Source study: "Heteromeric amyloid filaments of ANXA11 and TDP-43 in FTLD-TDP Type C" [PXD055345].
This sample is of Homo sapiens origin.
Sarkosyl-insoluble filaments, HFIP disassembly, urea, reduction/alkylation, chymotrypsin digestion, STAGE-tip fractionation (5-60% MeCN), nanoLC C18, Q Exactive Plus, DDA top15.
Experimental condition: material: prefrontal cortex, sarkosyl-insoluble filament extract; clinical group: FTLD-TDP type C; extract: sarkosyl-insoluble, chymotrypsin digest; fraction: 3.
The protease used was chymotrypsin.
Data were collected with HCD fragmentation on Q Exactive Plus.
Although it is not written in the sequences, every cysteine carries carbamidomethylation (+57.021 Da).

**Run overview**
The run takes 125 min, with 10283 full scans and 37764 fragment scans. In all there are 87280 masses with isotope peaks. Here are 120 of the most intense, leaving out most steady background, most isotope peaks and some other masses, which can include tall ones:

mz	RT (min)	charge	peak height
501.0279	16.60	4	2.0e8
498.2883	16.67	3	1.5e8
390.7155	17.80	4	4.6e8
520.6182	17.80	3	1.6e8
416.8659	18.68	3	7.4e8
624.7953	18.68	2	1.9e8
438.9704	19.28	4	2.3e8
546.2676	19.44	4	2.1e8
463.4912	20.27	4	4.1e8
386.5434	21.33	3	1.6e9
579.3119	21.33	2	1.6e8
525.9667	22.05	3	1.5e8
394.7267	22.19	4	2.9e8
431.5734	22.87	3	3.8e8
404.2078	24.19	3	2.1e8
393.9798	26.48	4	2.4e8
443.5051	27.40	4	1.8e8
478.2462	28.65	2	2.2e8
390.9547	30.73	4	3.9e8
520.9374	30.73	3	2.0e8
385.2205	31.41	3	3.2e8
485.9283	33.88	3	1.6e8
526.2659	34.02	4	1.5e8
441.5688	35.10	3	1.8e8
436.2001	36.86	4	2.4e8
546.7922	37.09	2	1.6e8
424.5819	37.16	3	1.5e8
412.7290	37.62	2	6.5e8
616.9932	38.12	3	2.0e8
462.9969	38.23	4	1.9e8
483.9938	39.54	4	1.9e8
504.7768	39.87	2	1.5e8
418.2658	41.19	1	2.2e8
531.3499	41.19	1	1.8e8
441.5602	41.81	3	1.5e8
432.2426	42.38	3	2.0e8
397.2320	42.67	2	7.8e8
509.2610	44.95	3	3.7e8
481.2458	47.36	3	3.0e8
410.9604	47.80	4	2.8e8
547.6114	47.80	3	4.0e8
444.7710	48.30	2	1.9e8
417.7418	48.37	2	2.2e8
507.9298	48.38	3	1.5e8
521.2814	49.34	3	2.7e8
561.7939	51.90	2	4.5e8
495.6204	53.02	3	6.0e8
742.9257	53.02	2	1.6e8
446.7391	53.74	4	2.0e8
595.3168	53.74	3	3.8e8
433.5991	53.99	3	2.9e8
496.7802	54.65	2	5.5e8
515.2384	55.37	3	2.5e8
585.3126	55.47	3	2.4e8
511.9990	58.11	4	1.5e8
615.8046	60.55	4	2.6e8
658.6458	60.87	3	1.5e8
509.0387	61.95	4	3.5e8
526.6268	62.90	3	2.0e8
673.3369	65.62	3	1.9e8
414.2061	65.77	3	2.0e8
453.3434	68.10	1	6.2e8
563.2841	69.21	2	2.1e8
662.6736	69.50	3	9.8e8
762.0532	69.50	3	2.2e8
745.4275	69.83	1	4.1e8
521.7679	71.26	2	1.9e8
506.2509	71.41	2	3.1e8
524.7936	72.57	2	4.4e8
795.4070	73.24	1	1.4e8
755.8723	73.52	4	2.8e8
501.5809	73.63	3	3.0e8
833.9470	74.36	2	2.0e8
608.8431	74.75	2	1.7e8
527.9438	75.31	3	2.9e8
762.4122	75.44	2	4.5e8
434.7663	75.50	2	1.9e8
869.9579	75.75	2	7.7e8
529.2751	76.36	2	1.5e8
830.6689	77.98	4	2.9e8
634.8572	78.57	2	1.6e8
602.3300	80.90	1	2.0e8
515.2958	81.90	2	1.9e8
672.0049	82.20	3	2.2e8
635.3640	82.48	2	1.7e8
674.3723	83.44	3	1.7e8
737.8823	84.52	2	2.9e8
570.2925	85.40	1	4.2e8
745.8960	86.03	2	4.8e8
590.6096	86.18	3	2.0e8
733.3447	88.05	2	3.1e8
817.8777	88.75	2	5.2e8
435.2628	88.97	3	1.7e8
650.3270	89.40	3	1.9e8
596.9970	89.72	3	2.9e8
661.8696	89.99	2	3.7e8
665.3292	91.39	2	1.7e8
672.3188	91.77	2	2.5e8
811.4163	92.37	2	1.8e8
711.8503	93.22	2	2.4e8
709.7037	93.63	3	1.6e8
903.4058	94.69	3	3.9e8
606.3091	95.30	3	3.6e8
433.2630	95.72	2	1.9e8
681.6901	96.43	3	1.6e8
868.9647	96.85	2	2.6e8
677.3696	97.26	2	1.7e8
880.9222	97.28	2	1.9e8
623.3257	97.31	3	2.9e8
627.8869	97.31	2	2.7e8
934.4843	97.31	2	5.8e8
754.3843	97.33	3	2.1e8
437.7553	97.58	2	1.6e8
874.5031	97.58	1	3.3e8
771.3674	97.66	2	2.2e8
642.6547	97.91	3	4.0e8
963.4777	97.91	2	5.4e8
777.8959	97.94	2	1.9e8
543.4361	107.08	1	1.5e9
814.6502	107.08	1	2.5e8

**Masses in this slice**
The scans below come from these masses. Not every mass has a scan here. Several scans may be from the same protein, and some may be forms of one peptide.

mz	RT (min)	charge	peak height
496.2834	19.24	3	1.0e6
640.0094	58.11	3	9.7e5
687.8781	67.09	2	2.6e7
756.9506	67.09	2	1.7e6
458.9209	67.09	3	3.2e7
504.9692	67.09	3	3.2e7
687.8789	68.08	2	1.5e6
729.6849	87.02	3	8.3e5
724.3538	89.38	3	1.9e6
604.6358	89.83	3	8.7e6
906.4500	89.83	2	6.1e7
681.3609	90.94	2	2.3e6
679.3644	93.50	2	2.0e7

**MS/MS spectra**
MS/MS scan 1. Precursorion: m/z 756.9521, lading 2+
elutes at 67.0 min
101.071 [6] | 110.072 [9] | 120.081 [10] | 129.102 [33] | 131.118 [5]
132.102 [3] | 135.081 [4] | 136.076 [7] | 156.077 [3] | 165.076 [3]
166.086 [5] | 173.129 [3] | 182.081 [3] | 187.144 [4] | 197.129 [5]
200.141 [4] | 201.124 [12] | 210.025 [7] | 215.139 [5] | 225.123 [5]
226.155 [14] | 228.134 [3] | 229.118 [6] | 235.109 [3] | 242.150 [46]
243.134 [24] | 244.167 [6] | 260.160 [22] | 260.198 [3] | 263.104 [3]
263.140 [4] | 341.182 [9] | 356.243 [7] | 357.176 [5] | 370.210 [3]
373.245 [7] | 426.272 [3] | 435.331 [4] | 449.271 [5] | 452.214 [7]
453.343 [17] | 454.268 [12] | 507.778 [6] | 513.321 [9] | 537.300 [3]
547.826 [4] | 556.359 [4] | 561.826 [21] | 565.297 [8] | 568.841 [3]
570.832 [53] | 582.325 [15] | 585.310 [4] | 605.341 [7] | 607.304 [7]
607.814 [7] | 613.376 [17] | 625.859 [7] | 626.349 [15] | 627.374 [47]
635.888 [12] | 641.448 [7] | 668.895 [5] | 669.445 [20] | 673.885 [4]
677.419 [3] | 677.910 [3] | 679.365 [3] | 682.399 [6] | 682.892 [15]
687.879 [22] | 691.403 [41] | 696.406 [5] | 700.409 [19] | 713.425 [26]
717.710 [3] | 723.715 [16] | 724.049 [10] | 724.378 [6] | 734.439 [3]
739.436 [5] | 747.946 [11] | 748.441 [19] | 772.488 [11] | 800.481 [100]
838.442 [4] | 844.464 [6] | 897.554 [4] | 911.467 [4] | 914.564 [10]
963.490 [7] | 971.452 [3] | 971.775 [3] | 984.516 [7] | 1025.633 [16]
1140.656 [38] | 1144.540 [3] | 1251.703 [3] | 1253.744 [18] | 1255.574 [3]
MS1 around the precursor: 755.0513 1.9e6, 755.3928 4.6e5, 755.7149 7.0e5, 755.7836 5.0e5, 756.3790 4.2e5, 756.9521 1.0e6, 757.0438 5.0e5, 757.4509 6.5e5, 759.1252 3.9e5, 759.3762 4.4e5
Best hit: AKRVTIMPKDIQL
Match confidence: 99%
Competing matches: none
Explained peaks:
mz,ion
132.102,y1
260.160,y2
373.245,y3
713.425,y6
844.464,y7
200.141,b2
356.243,b3
556.359,b5
669.445,b6
800.481,b7
449.271,b8++
1025.633,b9
513.321,b9++
1140.656,b10
570.832,b10++
1253.744,b11
627.374,b11++
691.403,b12++
242.150,y2-H2O
243.134,y2-NH3
696.406,y6-NH3
561.826,b10-H2O++
682.399,b12-H2O++
682.892,b12-NH3++
641.448,a6
772.488,a7
747.946,parent-H2O++
748.441,parent-NH3++
173.129,int. VT-CO
187.144,int. TI-CO
197.129,int. TI-H2O
201.124,int. VT
215.139,int. TI
226.155,int. PK
229.118,int. DI
341.182,int. PKD
357.176,int. DIQ
454.268,int. PKDI
582.325,int. PKDIQ
101.071,Imm-Q

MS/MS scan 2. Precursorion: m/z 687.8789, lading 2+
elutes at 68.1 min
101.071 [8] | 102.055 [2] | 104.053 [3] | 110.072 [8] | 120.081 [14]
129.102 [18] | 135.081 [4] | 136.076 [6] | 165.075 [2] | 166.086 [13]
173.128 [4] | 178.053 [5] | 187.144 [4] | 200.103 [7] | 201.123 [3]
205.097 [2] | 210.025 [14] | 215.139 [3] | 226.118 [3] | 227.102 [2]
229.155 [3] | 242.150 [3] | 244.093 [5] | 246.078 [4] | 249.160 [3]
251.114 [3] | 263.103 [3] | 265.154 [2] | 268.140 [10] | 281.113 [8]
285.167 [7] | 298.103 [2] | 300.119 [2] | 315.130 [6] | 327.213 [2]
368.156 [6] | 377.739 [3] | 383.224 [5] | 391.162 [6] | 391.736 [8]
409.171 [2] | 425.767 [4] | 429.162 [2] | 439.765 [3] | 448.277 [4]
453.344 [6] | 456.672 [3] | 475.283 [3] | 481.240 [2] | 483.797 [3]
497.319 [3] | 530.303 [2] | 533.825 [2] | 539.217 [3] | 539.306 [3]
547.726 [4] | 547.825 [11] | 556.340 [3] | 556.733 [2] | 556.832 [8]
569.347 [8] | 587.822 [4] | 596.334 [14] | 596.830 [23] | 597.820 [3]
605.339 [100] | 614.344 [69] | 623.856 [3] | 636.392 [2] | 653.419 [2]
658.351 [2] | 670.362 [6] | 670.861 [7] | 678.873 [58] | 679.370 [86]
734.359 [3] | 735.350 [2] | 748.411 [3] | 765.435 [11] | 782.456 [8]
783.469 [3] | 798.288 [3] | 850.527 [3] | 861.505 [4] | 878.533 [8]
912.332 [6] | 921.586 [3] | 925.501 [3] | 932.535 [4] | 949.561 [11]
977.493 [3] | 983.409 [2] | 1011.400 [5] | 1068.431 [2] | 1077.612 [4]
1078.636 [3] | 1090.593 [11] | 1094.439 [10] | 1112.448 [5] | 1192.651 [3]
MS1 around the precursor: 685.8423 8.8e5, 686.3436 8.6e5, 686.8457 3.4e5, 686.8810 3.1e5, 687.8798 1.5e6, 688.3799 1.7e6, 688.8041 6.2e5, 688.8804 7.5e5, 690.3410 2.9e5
Best hit: QRLVREIAQDF
Match confidence: 99%
Competing matches: none
Explained peaks:
mz,ion
166.086,y1
281.113,y2
409.171,y3
1090.593,y9
285.167,b2
497.319,b4
653.419,b5
327.213,b5++
782.456,b6
391.736,b6++
448.277,b7++
483.797,b8++
547.825,b9++
605.339,b10++
263.103,y2-H2O
391.162,y3-H2O
268.140,b2-NH3
636.392,b5-NH3
765.435,b6-NH3
383.224,b6-NH3++
439.765,b7-NH3++
949.561,b8-NH3
475.283,b8-NH3++
1077.612,b9-NH3
539.306,b9-NH3++
1192.651,b10-NH3
596.334,b10-H2O++
596.830,b10-NH3++
101.071,a1
678.873,parent-H2O++
679.370,parent-NH3++
200.103,int. AQ
244.093,int. QD
315.130,int. AQD
102.055,Imm-E
120.081,Imm-F

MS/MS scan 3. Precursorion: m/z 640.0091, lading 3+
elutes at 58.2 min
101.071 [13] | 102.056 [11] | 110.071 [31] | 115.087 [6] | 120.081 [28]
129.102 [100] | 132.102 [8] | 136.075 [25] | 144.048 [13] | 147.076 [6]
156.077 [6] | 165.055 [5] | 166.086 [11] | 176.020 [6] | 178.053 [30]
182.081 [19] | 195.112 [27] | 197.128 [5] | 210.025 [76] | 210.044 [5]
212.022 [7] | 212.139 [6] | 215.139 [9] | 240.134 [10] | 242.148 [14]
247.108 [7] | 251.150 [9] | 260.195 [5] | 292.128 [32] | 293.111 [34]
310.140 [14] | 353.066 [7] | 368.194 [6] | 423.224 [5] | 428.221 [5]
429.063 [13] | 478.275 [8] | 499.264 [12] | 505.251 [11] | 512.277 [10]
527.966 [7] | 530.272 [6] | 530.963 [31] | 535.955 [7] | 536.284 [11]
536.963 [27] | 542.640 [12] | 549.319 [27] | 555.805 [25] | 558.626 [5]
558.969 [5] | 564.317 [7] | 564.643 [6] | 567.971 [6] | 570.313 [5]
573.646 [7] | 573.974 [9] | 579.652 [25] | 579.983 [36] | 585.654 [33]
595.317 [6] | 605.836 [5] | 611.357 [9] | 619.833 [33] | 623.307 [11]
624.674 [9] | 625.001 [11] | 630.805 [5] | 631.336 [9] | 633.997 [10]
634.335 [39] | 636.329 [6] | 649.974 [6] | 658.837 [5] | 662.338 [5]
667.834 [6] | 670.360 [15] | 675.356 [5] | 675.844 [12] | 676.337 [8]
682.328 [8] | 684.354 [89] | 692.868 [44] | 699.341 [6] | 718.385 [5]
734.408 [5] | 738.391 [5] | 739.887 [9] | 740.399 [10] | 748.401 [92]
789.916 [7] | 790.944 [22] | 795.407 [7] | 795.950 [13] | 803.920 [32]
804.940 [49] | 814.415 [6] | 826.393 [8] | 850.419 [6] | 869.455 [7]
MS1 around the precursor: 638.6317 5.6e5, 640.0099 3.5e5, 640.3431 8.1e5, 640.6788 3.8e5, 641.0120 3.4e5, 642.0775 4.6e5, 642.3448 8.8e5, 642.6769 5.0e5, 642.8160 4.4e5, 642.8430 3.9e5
Best hit: NRVEAERAALQEKLQY
Match confidence: 99%
Competing matches: none
Explained peaks:
mz,ion
182.081,y1
310.140,y2
423.224,y3
499.264,b4
699.341,b6
428.221,b7++
555.805,b10++
619.833,b11++
684.354,b12++
748.401,b13++
804.940,b14++
292.128,y2-H2O
293.111,y2-NH3
675.356,b12-H2O++
675.844,b12-NH3++
739.887,b13-NH3++
634.335,parent-NH3+++
101.071,Imm-Q
102.056,Imm-E
136.075,Imm-Y

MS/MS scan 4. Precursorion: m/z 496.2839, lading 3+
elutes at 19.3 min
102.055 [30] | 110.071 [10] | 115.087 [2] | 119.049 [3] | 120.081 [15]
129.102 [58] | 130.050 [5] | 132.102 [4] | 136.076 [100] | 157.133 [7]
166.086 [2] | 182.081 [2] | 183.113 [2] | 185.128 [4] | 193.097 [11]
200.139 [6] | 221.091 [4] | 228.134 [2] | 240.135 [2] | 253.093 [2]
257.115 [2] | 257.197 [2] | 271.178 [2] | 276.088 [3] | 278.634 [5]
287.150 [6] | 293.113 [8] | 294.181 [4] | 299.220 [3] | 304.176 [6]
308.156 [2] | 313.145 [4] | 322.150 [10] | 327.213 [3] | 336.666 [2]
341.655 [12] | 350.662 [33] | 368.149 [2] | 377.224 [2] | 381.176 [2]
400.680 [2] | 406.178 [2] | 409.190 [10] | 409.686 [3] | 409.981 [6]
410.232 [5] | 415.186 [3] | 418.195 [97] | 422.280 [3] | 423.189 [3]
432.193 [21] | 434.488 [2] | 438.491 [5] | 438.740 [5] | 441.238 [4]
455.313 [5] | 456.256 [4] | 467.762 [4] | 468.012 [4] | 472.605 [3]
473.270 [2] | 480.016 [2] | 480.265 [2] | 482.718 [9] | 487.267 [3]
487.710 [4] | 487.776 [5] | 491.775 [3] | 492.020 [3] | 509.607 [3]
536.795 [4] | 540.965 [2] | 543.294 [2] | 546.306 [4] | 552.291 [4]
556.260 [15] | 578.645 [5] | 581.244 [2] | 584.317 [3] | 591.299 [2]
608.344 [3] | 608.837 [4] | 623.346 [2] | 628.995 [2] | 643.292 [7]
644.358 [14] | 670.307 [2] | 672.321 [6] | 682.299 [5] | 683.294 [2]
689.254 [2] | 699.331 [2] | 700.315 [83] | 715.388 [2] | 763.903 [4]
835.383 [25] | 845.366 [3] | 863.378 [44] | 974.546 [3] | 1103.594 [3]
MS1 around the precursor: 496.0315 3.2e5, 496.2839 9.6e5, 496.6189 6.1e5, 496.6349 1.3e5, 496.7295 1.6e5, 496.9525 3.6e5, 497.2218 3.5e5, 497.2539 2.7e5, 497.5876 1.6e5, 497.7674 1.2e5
Best hit: AKALETNTHVKKF
Match confidence: 90%
Competing matches: none
Explained peaks:
mz,ion
166.086,y1
294.181,y2
422.280,y3
974.546,y8
487.776,y8++
1103.594,y9
552.291,y9++
608.837,y10++
644.358,y11++
472.605,y12+++
200.139,b2
271.178,b3
543.294,y9-H2O++
183.113,b2-NH3
102.055,Imm-E
110.071,Imm-H
120.081,Imm-F

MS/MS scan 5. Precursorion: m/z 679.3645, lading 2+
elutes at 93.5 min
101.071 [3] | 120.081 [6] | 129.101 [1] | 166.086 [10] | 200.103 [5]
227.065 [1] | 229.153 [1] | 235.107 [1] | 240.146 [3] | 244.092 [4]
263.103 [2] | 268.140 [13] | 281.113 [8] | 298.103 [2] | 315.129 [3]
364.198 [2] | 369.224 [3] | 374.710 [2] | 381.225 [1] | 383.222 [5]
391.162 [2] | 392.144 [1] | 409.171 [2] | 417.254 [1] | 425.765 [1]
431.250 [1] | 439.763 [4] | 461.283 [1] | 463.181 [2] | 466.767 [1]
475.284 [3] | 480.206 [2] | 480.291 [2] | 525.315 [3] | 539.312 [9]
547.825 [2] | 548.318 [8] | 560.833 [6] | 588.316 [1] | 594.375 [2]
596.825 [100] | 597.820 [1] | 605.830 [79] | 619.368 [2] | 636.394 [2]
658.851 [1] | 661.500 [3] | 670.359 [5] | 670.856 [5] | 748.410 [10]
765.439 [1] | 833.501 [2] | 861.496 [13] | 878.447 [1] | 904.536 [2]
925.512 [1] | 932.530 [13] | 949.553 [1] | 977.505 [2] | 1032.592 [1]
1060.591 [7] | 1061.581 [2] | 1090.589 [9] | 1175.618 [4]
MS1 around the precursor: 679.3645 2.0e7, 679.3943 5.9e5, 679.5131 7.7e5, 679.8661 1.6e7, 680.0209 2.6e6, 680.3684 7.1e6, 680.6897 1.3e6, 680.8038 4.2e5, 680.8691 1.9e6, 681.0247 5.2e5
Compared with scan 2, the neutral mass is about 17.03 Da lighter. Shared peaks include that scan's y1, y2, y3 and y9. Shifted by that mass, divided by the ion's charge: that scan's b2 to 268.140, b4 to 480.291, b5 to 636.394, b6 to 765.439, b6++ to 383.222.
Best hit: (-17.03)-QRLVREIAQDF
Match confidence: 99%
Competing matches: none
Explained peaks:
mz,ion
166.086,y1
281.113,y2
409.171,y3
480.206,y4
977.505,y8
1090.589,y9
268.140,b2
381.225,b3
480.291,b4
636.394,b5
765.439,b6
383.222,b6++
439.763,b7++
949.553,b8
475.284,b8++
539.312,b9++
596.825,b10++
263.103,y2-H2O
391.162,y3-H2O
392.144,y3-NH3
463.181,y4-NH3
364.198,b3-NH3
619.368,b5-NH3
748.410,b6-NH3
374.710,b6-NH3++
861.496,b7-NH3
431.250,b7-NH3++
932.530,b8-NH3
466.767,b8-NH3++
1060.591,b9-NH3
1175.618,b10-NH3
588.316,b10-NH3++
240.146,a2
670.359,parent-H2O++
670.856,parent-NH3++
200.103,int. AQ
244.092,int. QD
315.129,int. AQD
101.071,Imm-Q
120.081,Imm-F

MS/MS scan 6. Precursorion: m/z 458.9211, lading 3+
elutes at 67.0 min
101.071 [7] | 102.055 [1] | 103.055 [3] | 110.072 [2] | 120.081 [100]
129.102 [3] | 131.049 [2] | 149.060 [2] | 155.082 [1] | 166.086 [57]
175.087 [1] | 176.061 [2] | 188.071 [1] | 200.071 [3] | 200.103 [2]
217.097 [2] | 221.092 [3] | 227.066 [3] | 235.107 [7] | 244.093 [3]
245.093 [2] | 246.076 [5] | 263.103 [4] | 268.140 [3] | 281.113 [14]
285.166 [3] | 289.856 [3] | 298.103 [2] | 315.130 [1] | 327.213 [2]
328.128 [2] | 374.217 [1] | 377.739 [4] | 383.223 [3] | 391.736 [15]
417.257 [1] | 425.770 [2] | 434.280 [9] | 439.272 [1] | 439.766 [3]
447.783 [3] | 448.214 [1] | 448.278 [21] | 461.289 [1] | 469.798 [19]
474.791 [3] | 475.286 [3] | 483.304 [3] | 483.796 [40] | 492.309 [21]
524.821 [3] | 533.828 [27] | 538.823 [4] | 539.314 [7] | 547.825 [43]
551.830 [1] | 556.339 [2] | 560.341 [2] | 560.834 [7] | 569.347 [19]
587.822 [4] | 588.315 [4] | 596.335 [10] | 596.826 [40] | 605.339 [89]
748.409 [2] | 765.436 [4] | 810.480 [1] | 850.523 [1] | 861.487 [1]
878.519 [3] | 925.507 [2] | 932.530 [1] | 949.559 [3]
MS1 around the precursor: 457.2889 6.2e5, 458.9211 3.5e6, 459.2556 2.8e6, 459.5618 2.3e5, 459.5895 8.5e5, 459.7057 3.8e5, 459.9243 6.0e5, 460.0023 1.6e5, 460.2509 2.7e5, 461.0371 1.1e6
Same neutral mass as scan 2, in a different charge state. The peaks in common include that scan's b5++, b6++, b7++, b8++, b9++, b10++, y1 and y2.
Best hit: QRLVREIAQDF
Match confidence: 99%
Competing matches: none
Explained peaks:
mz,ion
166.086,y1
281.113,y2
285.166,b2
327.213,b5++
391.736,b6++
448.278,b7++
483.796,b8++
547.825,b9++
605.339,b10++
263.103,y2-H2O
268.140,b2-NH3
765.436,b6-NH3
383.223,b6-NH3++
878.519,b7-NH3
439.272,b7-H2O++
439.766,b7-NH3++
949.559,b8-NH3
474.791,b8-H2O++
475.286,b8-NH3++
538.823,b9-H2O++
539.314,b9-NH3++
596.335,b10-H2O++
596.826,b10-NH3++
101.071,a1
200.103,int. AQ
244.093,int. QD
315.130,int. AQD
102.055,Imm-E
120.081,Imm-F

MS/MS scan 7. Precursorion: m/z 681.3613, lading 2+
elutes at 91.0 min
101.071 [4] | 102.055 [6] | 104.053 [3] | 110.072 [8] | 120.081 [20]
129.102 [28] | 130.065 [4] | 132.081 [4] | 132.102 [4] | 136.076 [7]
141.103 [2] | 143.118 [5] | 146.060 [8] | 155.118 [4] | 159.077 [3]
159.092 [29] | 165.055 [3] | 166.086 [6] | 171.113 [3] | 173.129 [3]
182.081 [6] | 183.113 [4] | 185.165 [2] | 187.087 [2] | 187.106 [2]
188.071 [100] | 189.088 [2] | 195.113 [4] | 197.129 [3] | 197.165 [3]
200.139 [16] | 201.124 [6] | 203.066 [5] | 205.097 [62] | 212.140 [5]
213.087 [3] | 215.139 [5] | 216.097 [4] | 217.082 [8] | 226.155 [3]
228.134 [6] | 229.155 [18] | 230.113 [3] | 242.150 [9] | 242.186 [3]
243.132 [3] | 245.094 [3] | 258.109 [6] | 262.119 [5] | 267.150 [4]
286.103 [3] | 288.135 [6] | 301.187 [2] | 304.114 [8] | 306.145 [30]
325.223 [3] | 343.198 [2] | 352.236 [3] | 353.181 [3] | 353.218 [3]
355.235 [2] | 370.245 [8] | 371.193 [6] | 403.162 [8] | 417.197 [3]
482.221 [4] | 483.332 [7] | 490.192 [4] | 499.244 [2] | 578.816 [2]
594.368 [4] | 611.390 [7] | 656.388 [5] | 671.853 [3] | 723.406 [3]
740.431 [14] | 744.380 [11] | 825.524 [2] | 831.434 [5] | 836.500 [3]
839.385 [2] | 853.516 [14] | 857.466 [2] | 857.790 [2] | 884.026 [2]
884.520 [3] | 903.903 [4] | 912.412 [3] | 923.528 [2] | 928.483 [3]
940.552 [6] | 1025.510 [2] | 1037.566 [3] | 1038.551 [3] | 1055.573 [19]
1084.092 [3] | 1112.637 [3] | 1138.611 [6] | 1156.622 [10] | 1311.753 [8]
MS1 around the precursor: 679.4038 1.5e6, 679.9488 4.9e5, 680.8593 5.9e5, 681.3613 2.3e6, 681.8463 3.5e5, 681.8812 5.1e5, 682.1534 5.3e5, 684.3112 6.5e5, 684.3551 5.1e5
Best hit: KLQLQELSDTW picked at isotope +1
Match confidence: 99%
Competing matches: none
Explained peaks:
mz,ion
205.097,y1
306.145,y2
242.186,b2
370.245,b3
483.332,b4
611.390,b5
740.431,b6
853.516,b7
940.552,b8
1055.573,b9
1156.622,b10
578.816,b10++
187.087,y1-H2O
288.135,y2-H2O
403.162,y3-H2O
490.192,y4-H2O
352.236,b3-H2O
353.218,b3-NH3
723.406,b6-NH3
923.528,b8-NH3
1037.566,b9-H2O
1038.551,b9-NH3
1138.611,b10-H2O
825.524,a7
671.853,parent-H2O++
286.103,int. SDT-H2O
304.114,int. SDT
353.181,int. LQE-H2O
355.235,int. LQL
371.193,int. LQE
417.197,int. LSDT
101.071,Imm-Q
102.055,Imm-E
159.092,Imm-W

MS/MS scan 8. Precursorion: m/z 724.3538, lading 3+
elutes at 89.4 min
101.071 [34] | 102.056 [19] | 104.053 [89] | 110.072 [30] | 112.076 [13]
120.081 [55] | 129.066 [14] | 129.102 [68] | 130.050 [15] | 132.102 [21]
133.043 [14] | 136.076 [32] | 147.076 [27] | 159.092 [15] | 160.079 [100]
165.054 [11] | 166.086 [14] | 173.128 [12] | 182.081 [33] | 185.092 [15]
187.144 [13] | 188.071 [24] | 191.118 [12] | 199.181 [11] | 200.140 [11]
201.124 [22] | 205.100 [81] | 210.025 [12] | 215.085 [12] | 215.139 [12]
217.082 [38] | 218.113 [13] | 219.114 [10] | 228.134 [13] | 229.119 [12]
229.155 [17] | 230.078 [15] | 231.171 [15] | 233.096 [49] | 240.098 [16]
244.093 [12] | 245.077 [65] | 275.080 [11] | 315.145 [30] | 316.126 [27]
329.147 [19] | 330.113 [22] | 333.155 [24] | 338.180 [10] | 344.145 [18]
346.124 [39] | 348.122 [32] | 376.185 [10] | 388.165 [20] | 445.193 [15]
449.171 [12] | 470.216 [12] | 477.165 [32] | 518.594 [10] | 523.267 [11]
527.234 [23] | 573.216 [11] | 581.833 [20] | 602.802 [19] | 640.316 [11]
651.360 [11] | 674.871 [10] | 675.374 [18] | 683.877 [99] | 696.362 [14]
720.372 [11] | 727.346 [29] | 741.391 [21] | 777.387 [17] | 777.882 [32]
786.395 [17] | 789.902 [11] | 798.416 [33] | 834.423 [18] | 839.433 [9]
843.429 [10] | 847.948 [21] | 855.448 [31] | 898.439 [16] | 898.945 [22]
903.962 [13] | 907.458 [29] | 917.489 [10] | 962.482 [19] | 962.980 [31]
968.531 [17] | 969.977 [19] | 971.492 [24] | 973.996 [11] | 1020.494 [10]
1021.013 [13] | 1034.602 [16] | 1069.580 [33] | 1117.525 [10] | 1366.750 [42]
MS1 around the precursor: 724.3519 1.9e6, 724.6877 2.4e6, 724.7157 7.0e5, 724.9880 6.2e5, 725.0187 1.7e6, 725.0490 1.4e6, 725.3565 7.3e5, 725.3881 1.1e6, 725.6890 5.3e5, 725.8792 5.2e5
Best hit: MTDEVNDPSLTIKSIGHQW
Match confidence: 99%
Competing matches: none
Explained peaks:
mz,ion
205.100,y1
333.155,y2
470.216,y3
527.234,y4
640.316,y5
727.346,y6
855.448,y7
968.531,y8
1069.580,y9
1366.750,y12
683.877,y12++
741.391,y13++
798.416,y14++
847.948,y15++
969.977,y17++
233.096,b2
348.122,b3
477.165,b4
315.145,y2-H2O
316.126,y2-NH3
674.871,y12-H2O++
789.902,y14-NH3++
839.433,y15-NH3++
903.962,y16-NH3++
215.085,b2-H2O
330.113,b3-H2O
449.171,a4
329.147,int. VND
344.145,int. DEV
346.124,int. TDE
445.193,int. TDEV
101.071,Imm-Q
102.056,Imm-E
104.053,Imm-M
110.072,Imm-H
159.092,Imm-W

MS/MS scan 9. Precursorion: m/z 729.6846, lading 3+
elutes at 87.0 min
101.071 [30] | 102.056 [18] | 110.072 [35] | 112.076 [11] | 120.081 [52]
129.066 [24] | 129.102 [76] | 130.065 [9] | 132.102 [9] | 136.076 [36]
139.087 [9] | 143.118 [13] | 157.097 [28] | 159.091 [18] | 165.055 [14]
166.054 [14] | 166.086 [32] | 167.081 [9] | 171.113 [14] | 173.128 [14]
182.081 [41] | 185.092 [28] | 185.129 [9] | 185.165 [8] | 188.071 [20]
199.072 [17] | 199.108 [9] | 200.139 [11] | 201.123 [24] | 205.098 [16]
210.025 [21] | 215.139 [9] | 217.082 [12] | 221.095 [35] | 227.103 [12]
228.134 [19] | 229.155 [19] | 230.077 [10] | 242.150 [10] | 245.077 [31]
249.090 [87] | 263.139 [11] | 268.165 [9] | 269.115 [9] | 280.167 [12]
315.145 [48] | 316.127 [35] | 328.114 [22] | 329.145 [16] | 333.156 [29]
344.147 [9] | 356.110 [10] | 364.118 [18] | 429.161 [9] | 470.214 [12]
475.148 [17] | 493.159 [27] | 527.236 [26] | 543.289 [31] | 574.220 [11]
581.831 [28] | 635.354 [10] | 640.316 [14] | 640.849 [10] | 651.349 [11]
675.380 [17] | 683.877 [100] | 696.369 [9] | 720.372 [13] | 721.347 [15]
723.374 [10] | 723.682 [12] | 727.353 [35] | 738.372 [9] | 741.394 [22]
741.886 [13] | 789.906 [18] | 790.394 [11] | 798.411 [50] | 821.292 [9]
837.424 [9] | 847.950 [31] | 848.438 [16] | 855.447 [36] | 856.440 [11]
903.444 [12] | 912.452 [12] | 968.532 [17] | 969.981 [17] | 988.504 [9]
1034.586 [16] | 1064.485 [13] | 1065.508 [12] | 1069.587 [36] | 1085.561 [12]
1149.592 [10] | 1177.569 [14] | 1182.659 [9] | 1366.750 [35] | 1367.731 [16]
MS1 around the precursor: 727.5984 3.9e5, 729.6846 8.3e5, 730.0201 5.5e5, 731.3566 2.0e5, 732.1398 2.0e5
Relative to scan 8, this peptide measures about 15.99 Da heavier. Recurring here: scan 8's y8, y9, y12, y12++, y13++, y14++, y15++ and y17++. Moved by the same mass: that scan's b2 to 249.090, b3 to 364.118, b4 to 493.159.
Best hit: M(+15.99)TDEVNDPSLTIKSIGHQW
Match confidence: 99%
Competing matches: none
Explained peaks:
mz,ion
205.098,y1
333.156,y2
470.214,y3
527.236,y4
640.316,y5
727.353,y6
855.447,y7
968.532,y8
1069.587,y9
1182.659,y10
635.354,y11++
1366.750,y12
683.877,y12++
741.394,y13++
798.411,y14++
847.950,y15++
969.981,y17++
249.090,b2
364.118,b3
493.159,b4
821.292,b7
315.145,y2-H2O
316.127,y2-NH3
789.906,y14-NH3++
185.092,b2-CH4SO
429.161,b4-CH4SO
475.148,b4-H2O
574.220,b5-H2O
221.095,a2
723.682,parent-H2O+++
143.118,int. IG-CO
171.113,int. IG
173.128,int. SL-CO
199.072,int. TD-H2O
201.123,int. SL
215.139,int. LT
217.082,int. TD
230.077,int. ND
245.077,int. DE
329.145,int. VND
344.147,int. DEV
101.071,Imm-Q
102.056,Imm-E
110.072,Imm-H
159.091,Imm-W

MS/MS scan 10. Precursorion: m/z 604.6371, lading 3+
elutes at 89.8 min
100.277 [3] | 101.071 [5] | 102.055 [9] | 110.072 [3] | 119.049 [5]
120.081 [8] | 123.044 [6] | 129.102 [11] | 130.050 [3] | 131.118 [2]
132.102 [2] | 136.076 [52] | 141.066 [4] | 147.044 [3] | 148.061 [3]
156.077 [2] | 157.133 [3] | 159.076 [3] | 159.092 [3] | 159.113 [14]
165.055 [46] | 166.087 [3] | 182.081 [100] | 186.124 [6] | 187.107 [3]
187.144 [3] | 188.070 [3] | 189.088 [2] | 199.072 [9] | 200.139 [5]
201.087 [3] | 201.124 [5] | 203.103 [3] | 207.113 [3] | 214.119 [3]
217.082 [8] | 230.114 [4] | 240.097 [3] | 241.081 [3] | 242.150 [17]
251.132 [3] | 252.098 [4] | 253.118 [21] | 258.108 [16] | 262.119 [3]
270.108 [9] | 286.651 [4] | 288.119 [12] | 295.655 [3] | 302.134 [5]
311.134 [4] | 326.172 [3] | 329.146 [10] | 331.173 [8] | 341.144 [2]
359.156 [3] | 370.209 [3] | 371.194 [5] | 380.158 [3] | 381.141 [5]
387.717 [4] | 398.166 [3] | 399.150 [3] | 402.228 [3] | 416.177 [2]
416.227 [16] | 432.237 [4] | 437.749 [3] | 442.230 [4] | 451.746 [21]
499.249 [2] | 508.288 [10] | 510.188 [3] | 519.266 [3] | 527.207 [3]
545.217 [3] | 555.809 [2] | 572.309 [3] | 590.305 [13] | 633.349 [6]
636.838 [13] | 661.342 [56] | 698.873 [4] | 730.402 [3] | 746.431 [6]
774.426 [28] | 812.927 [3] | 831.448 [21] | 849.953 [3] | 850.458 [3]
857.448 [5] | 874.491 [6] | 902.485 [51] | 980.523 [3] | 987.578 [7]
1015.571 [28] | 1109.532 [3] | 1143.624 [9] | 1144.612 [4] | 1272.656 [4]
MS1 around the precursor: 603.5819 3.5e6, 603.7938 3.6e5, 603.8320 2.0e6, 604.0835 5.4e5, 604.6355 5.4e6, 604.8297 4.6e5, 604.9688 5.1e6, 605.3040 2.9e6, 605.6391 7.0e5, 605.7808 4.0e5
Best hit: RFQSAAIGALQEASEAY
Match confidence: 99%
Competing matches: none
Explained peaks:
mz,ion
182.081,y1
253.118,y2
432.237,b3
519.266,b4
590.305,b5
295.655,b5++
661.342,b6
331.173,b6++
774.426,b7
387.717,b7++
831.448,b8
416.227,b8++
902.485,b9
451.746,b9++
1015.571,b10
508.288,b10++
1143.624,b11
636.838,b12++
251.132,b4-H2O++
286.651,b5-H2O++
633.349,a6
746.431,a7
874.491,a9
987.578,a10
141.066,int. SA-H2O
159.076,int. SA
189.088,int. SE-CO
199.072,int. SE-H2O
201.087,int. EA
217.082,int. SE
230.114,int. SAA
240.097,int. QE-H2O
242.150,int. LQ
258.108,int. QE
270.108,int. EAS-H2O
288.119,int. EAS
311.134,int. QEA-H2O
329.146,int. QEA
359.156,int. ASEA
370.209,int. GALQ
371.194,int. LQE
416.177,int. QEAS
442.230,int. ALQE
101.071,Imm-Q
102.055,Imm-E
120.081,Imm-F
136.076,Imm-Y

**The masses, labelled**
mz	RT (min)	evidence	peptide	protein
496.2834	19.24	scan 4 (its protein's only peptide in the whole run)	AKALETNTHVKKF	TMOD2 (rests on one peptide)
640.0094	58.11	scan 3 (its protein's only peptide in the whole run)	NRVEAERAALQEKLQY	EVI5L (rests on one peptide)
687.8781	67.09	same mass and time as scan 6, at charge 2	QRLVREIAQDF	H3-3A (or a close relative)
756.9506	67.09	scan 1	AKRVTIMPKDIQL	H3-3A (or a close relative)
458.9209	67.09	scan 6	QRLVREIAQDF	H3-3A (or a close relative)
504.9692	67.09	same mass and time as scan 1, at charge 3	AKRVTIMPKDIQL	H3-3A (or a close relative)
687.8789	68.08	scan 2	QRLVREIAQDF	H3-3A (or a close relative)
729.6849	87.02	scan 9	M(+15.99)TDEVNDPSLTIKSIGHQW	MT-CO2
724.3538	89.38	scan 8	MTDEVNDPSLTIKSIGHQW	MT-CO2
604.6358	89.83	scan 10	RFQSAAIGALQEASEAY	H3-3A (or a close relative)
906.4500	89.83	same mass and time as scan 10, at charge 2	RFQSAAIGALQEASEAY	H3-3A (or a close relative)
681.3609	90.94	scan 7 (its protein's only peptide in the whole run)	KLQLQELSDTW picked at isotope +1	EVI5L (rests on one peptide)
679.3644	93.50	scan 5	(-17.03)-QRLVREIAQDF	H3-3A (or a close relative)

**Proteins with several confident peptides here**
- Scans 1, 2, 5, 6 and 10: 3 peptides of Histone H3.3 (H3-3A, P84243). These scans cover residues 69-79, 84-100 and 115-127 of its 136 residues. Each could also come from a close relative.
- Scans 3 and 7: 2 peptides of EVI5-like protein (EVI5L, Q96CN4). These scans cover residues 526-536 and 598-613 of its 794 residues.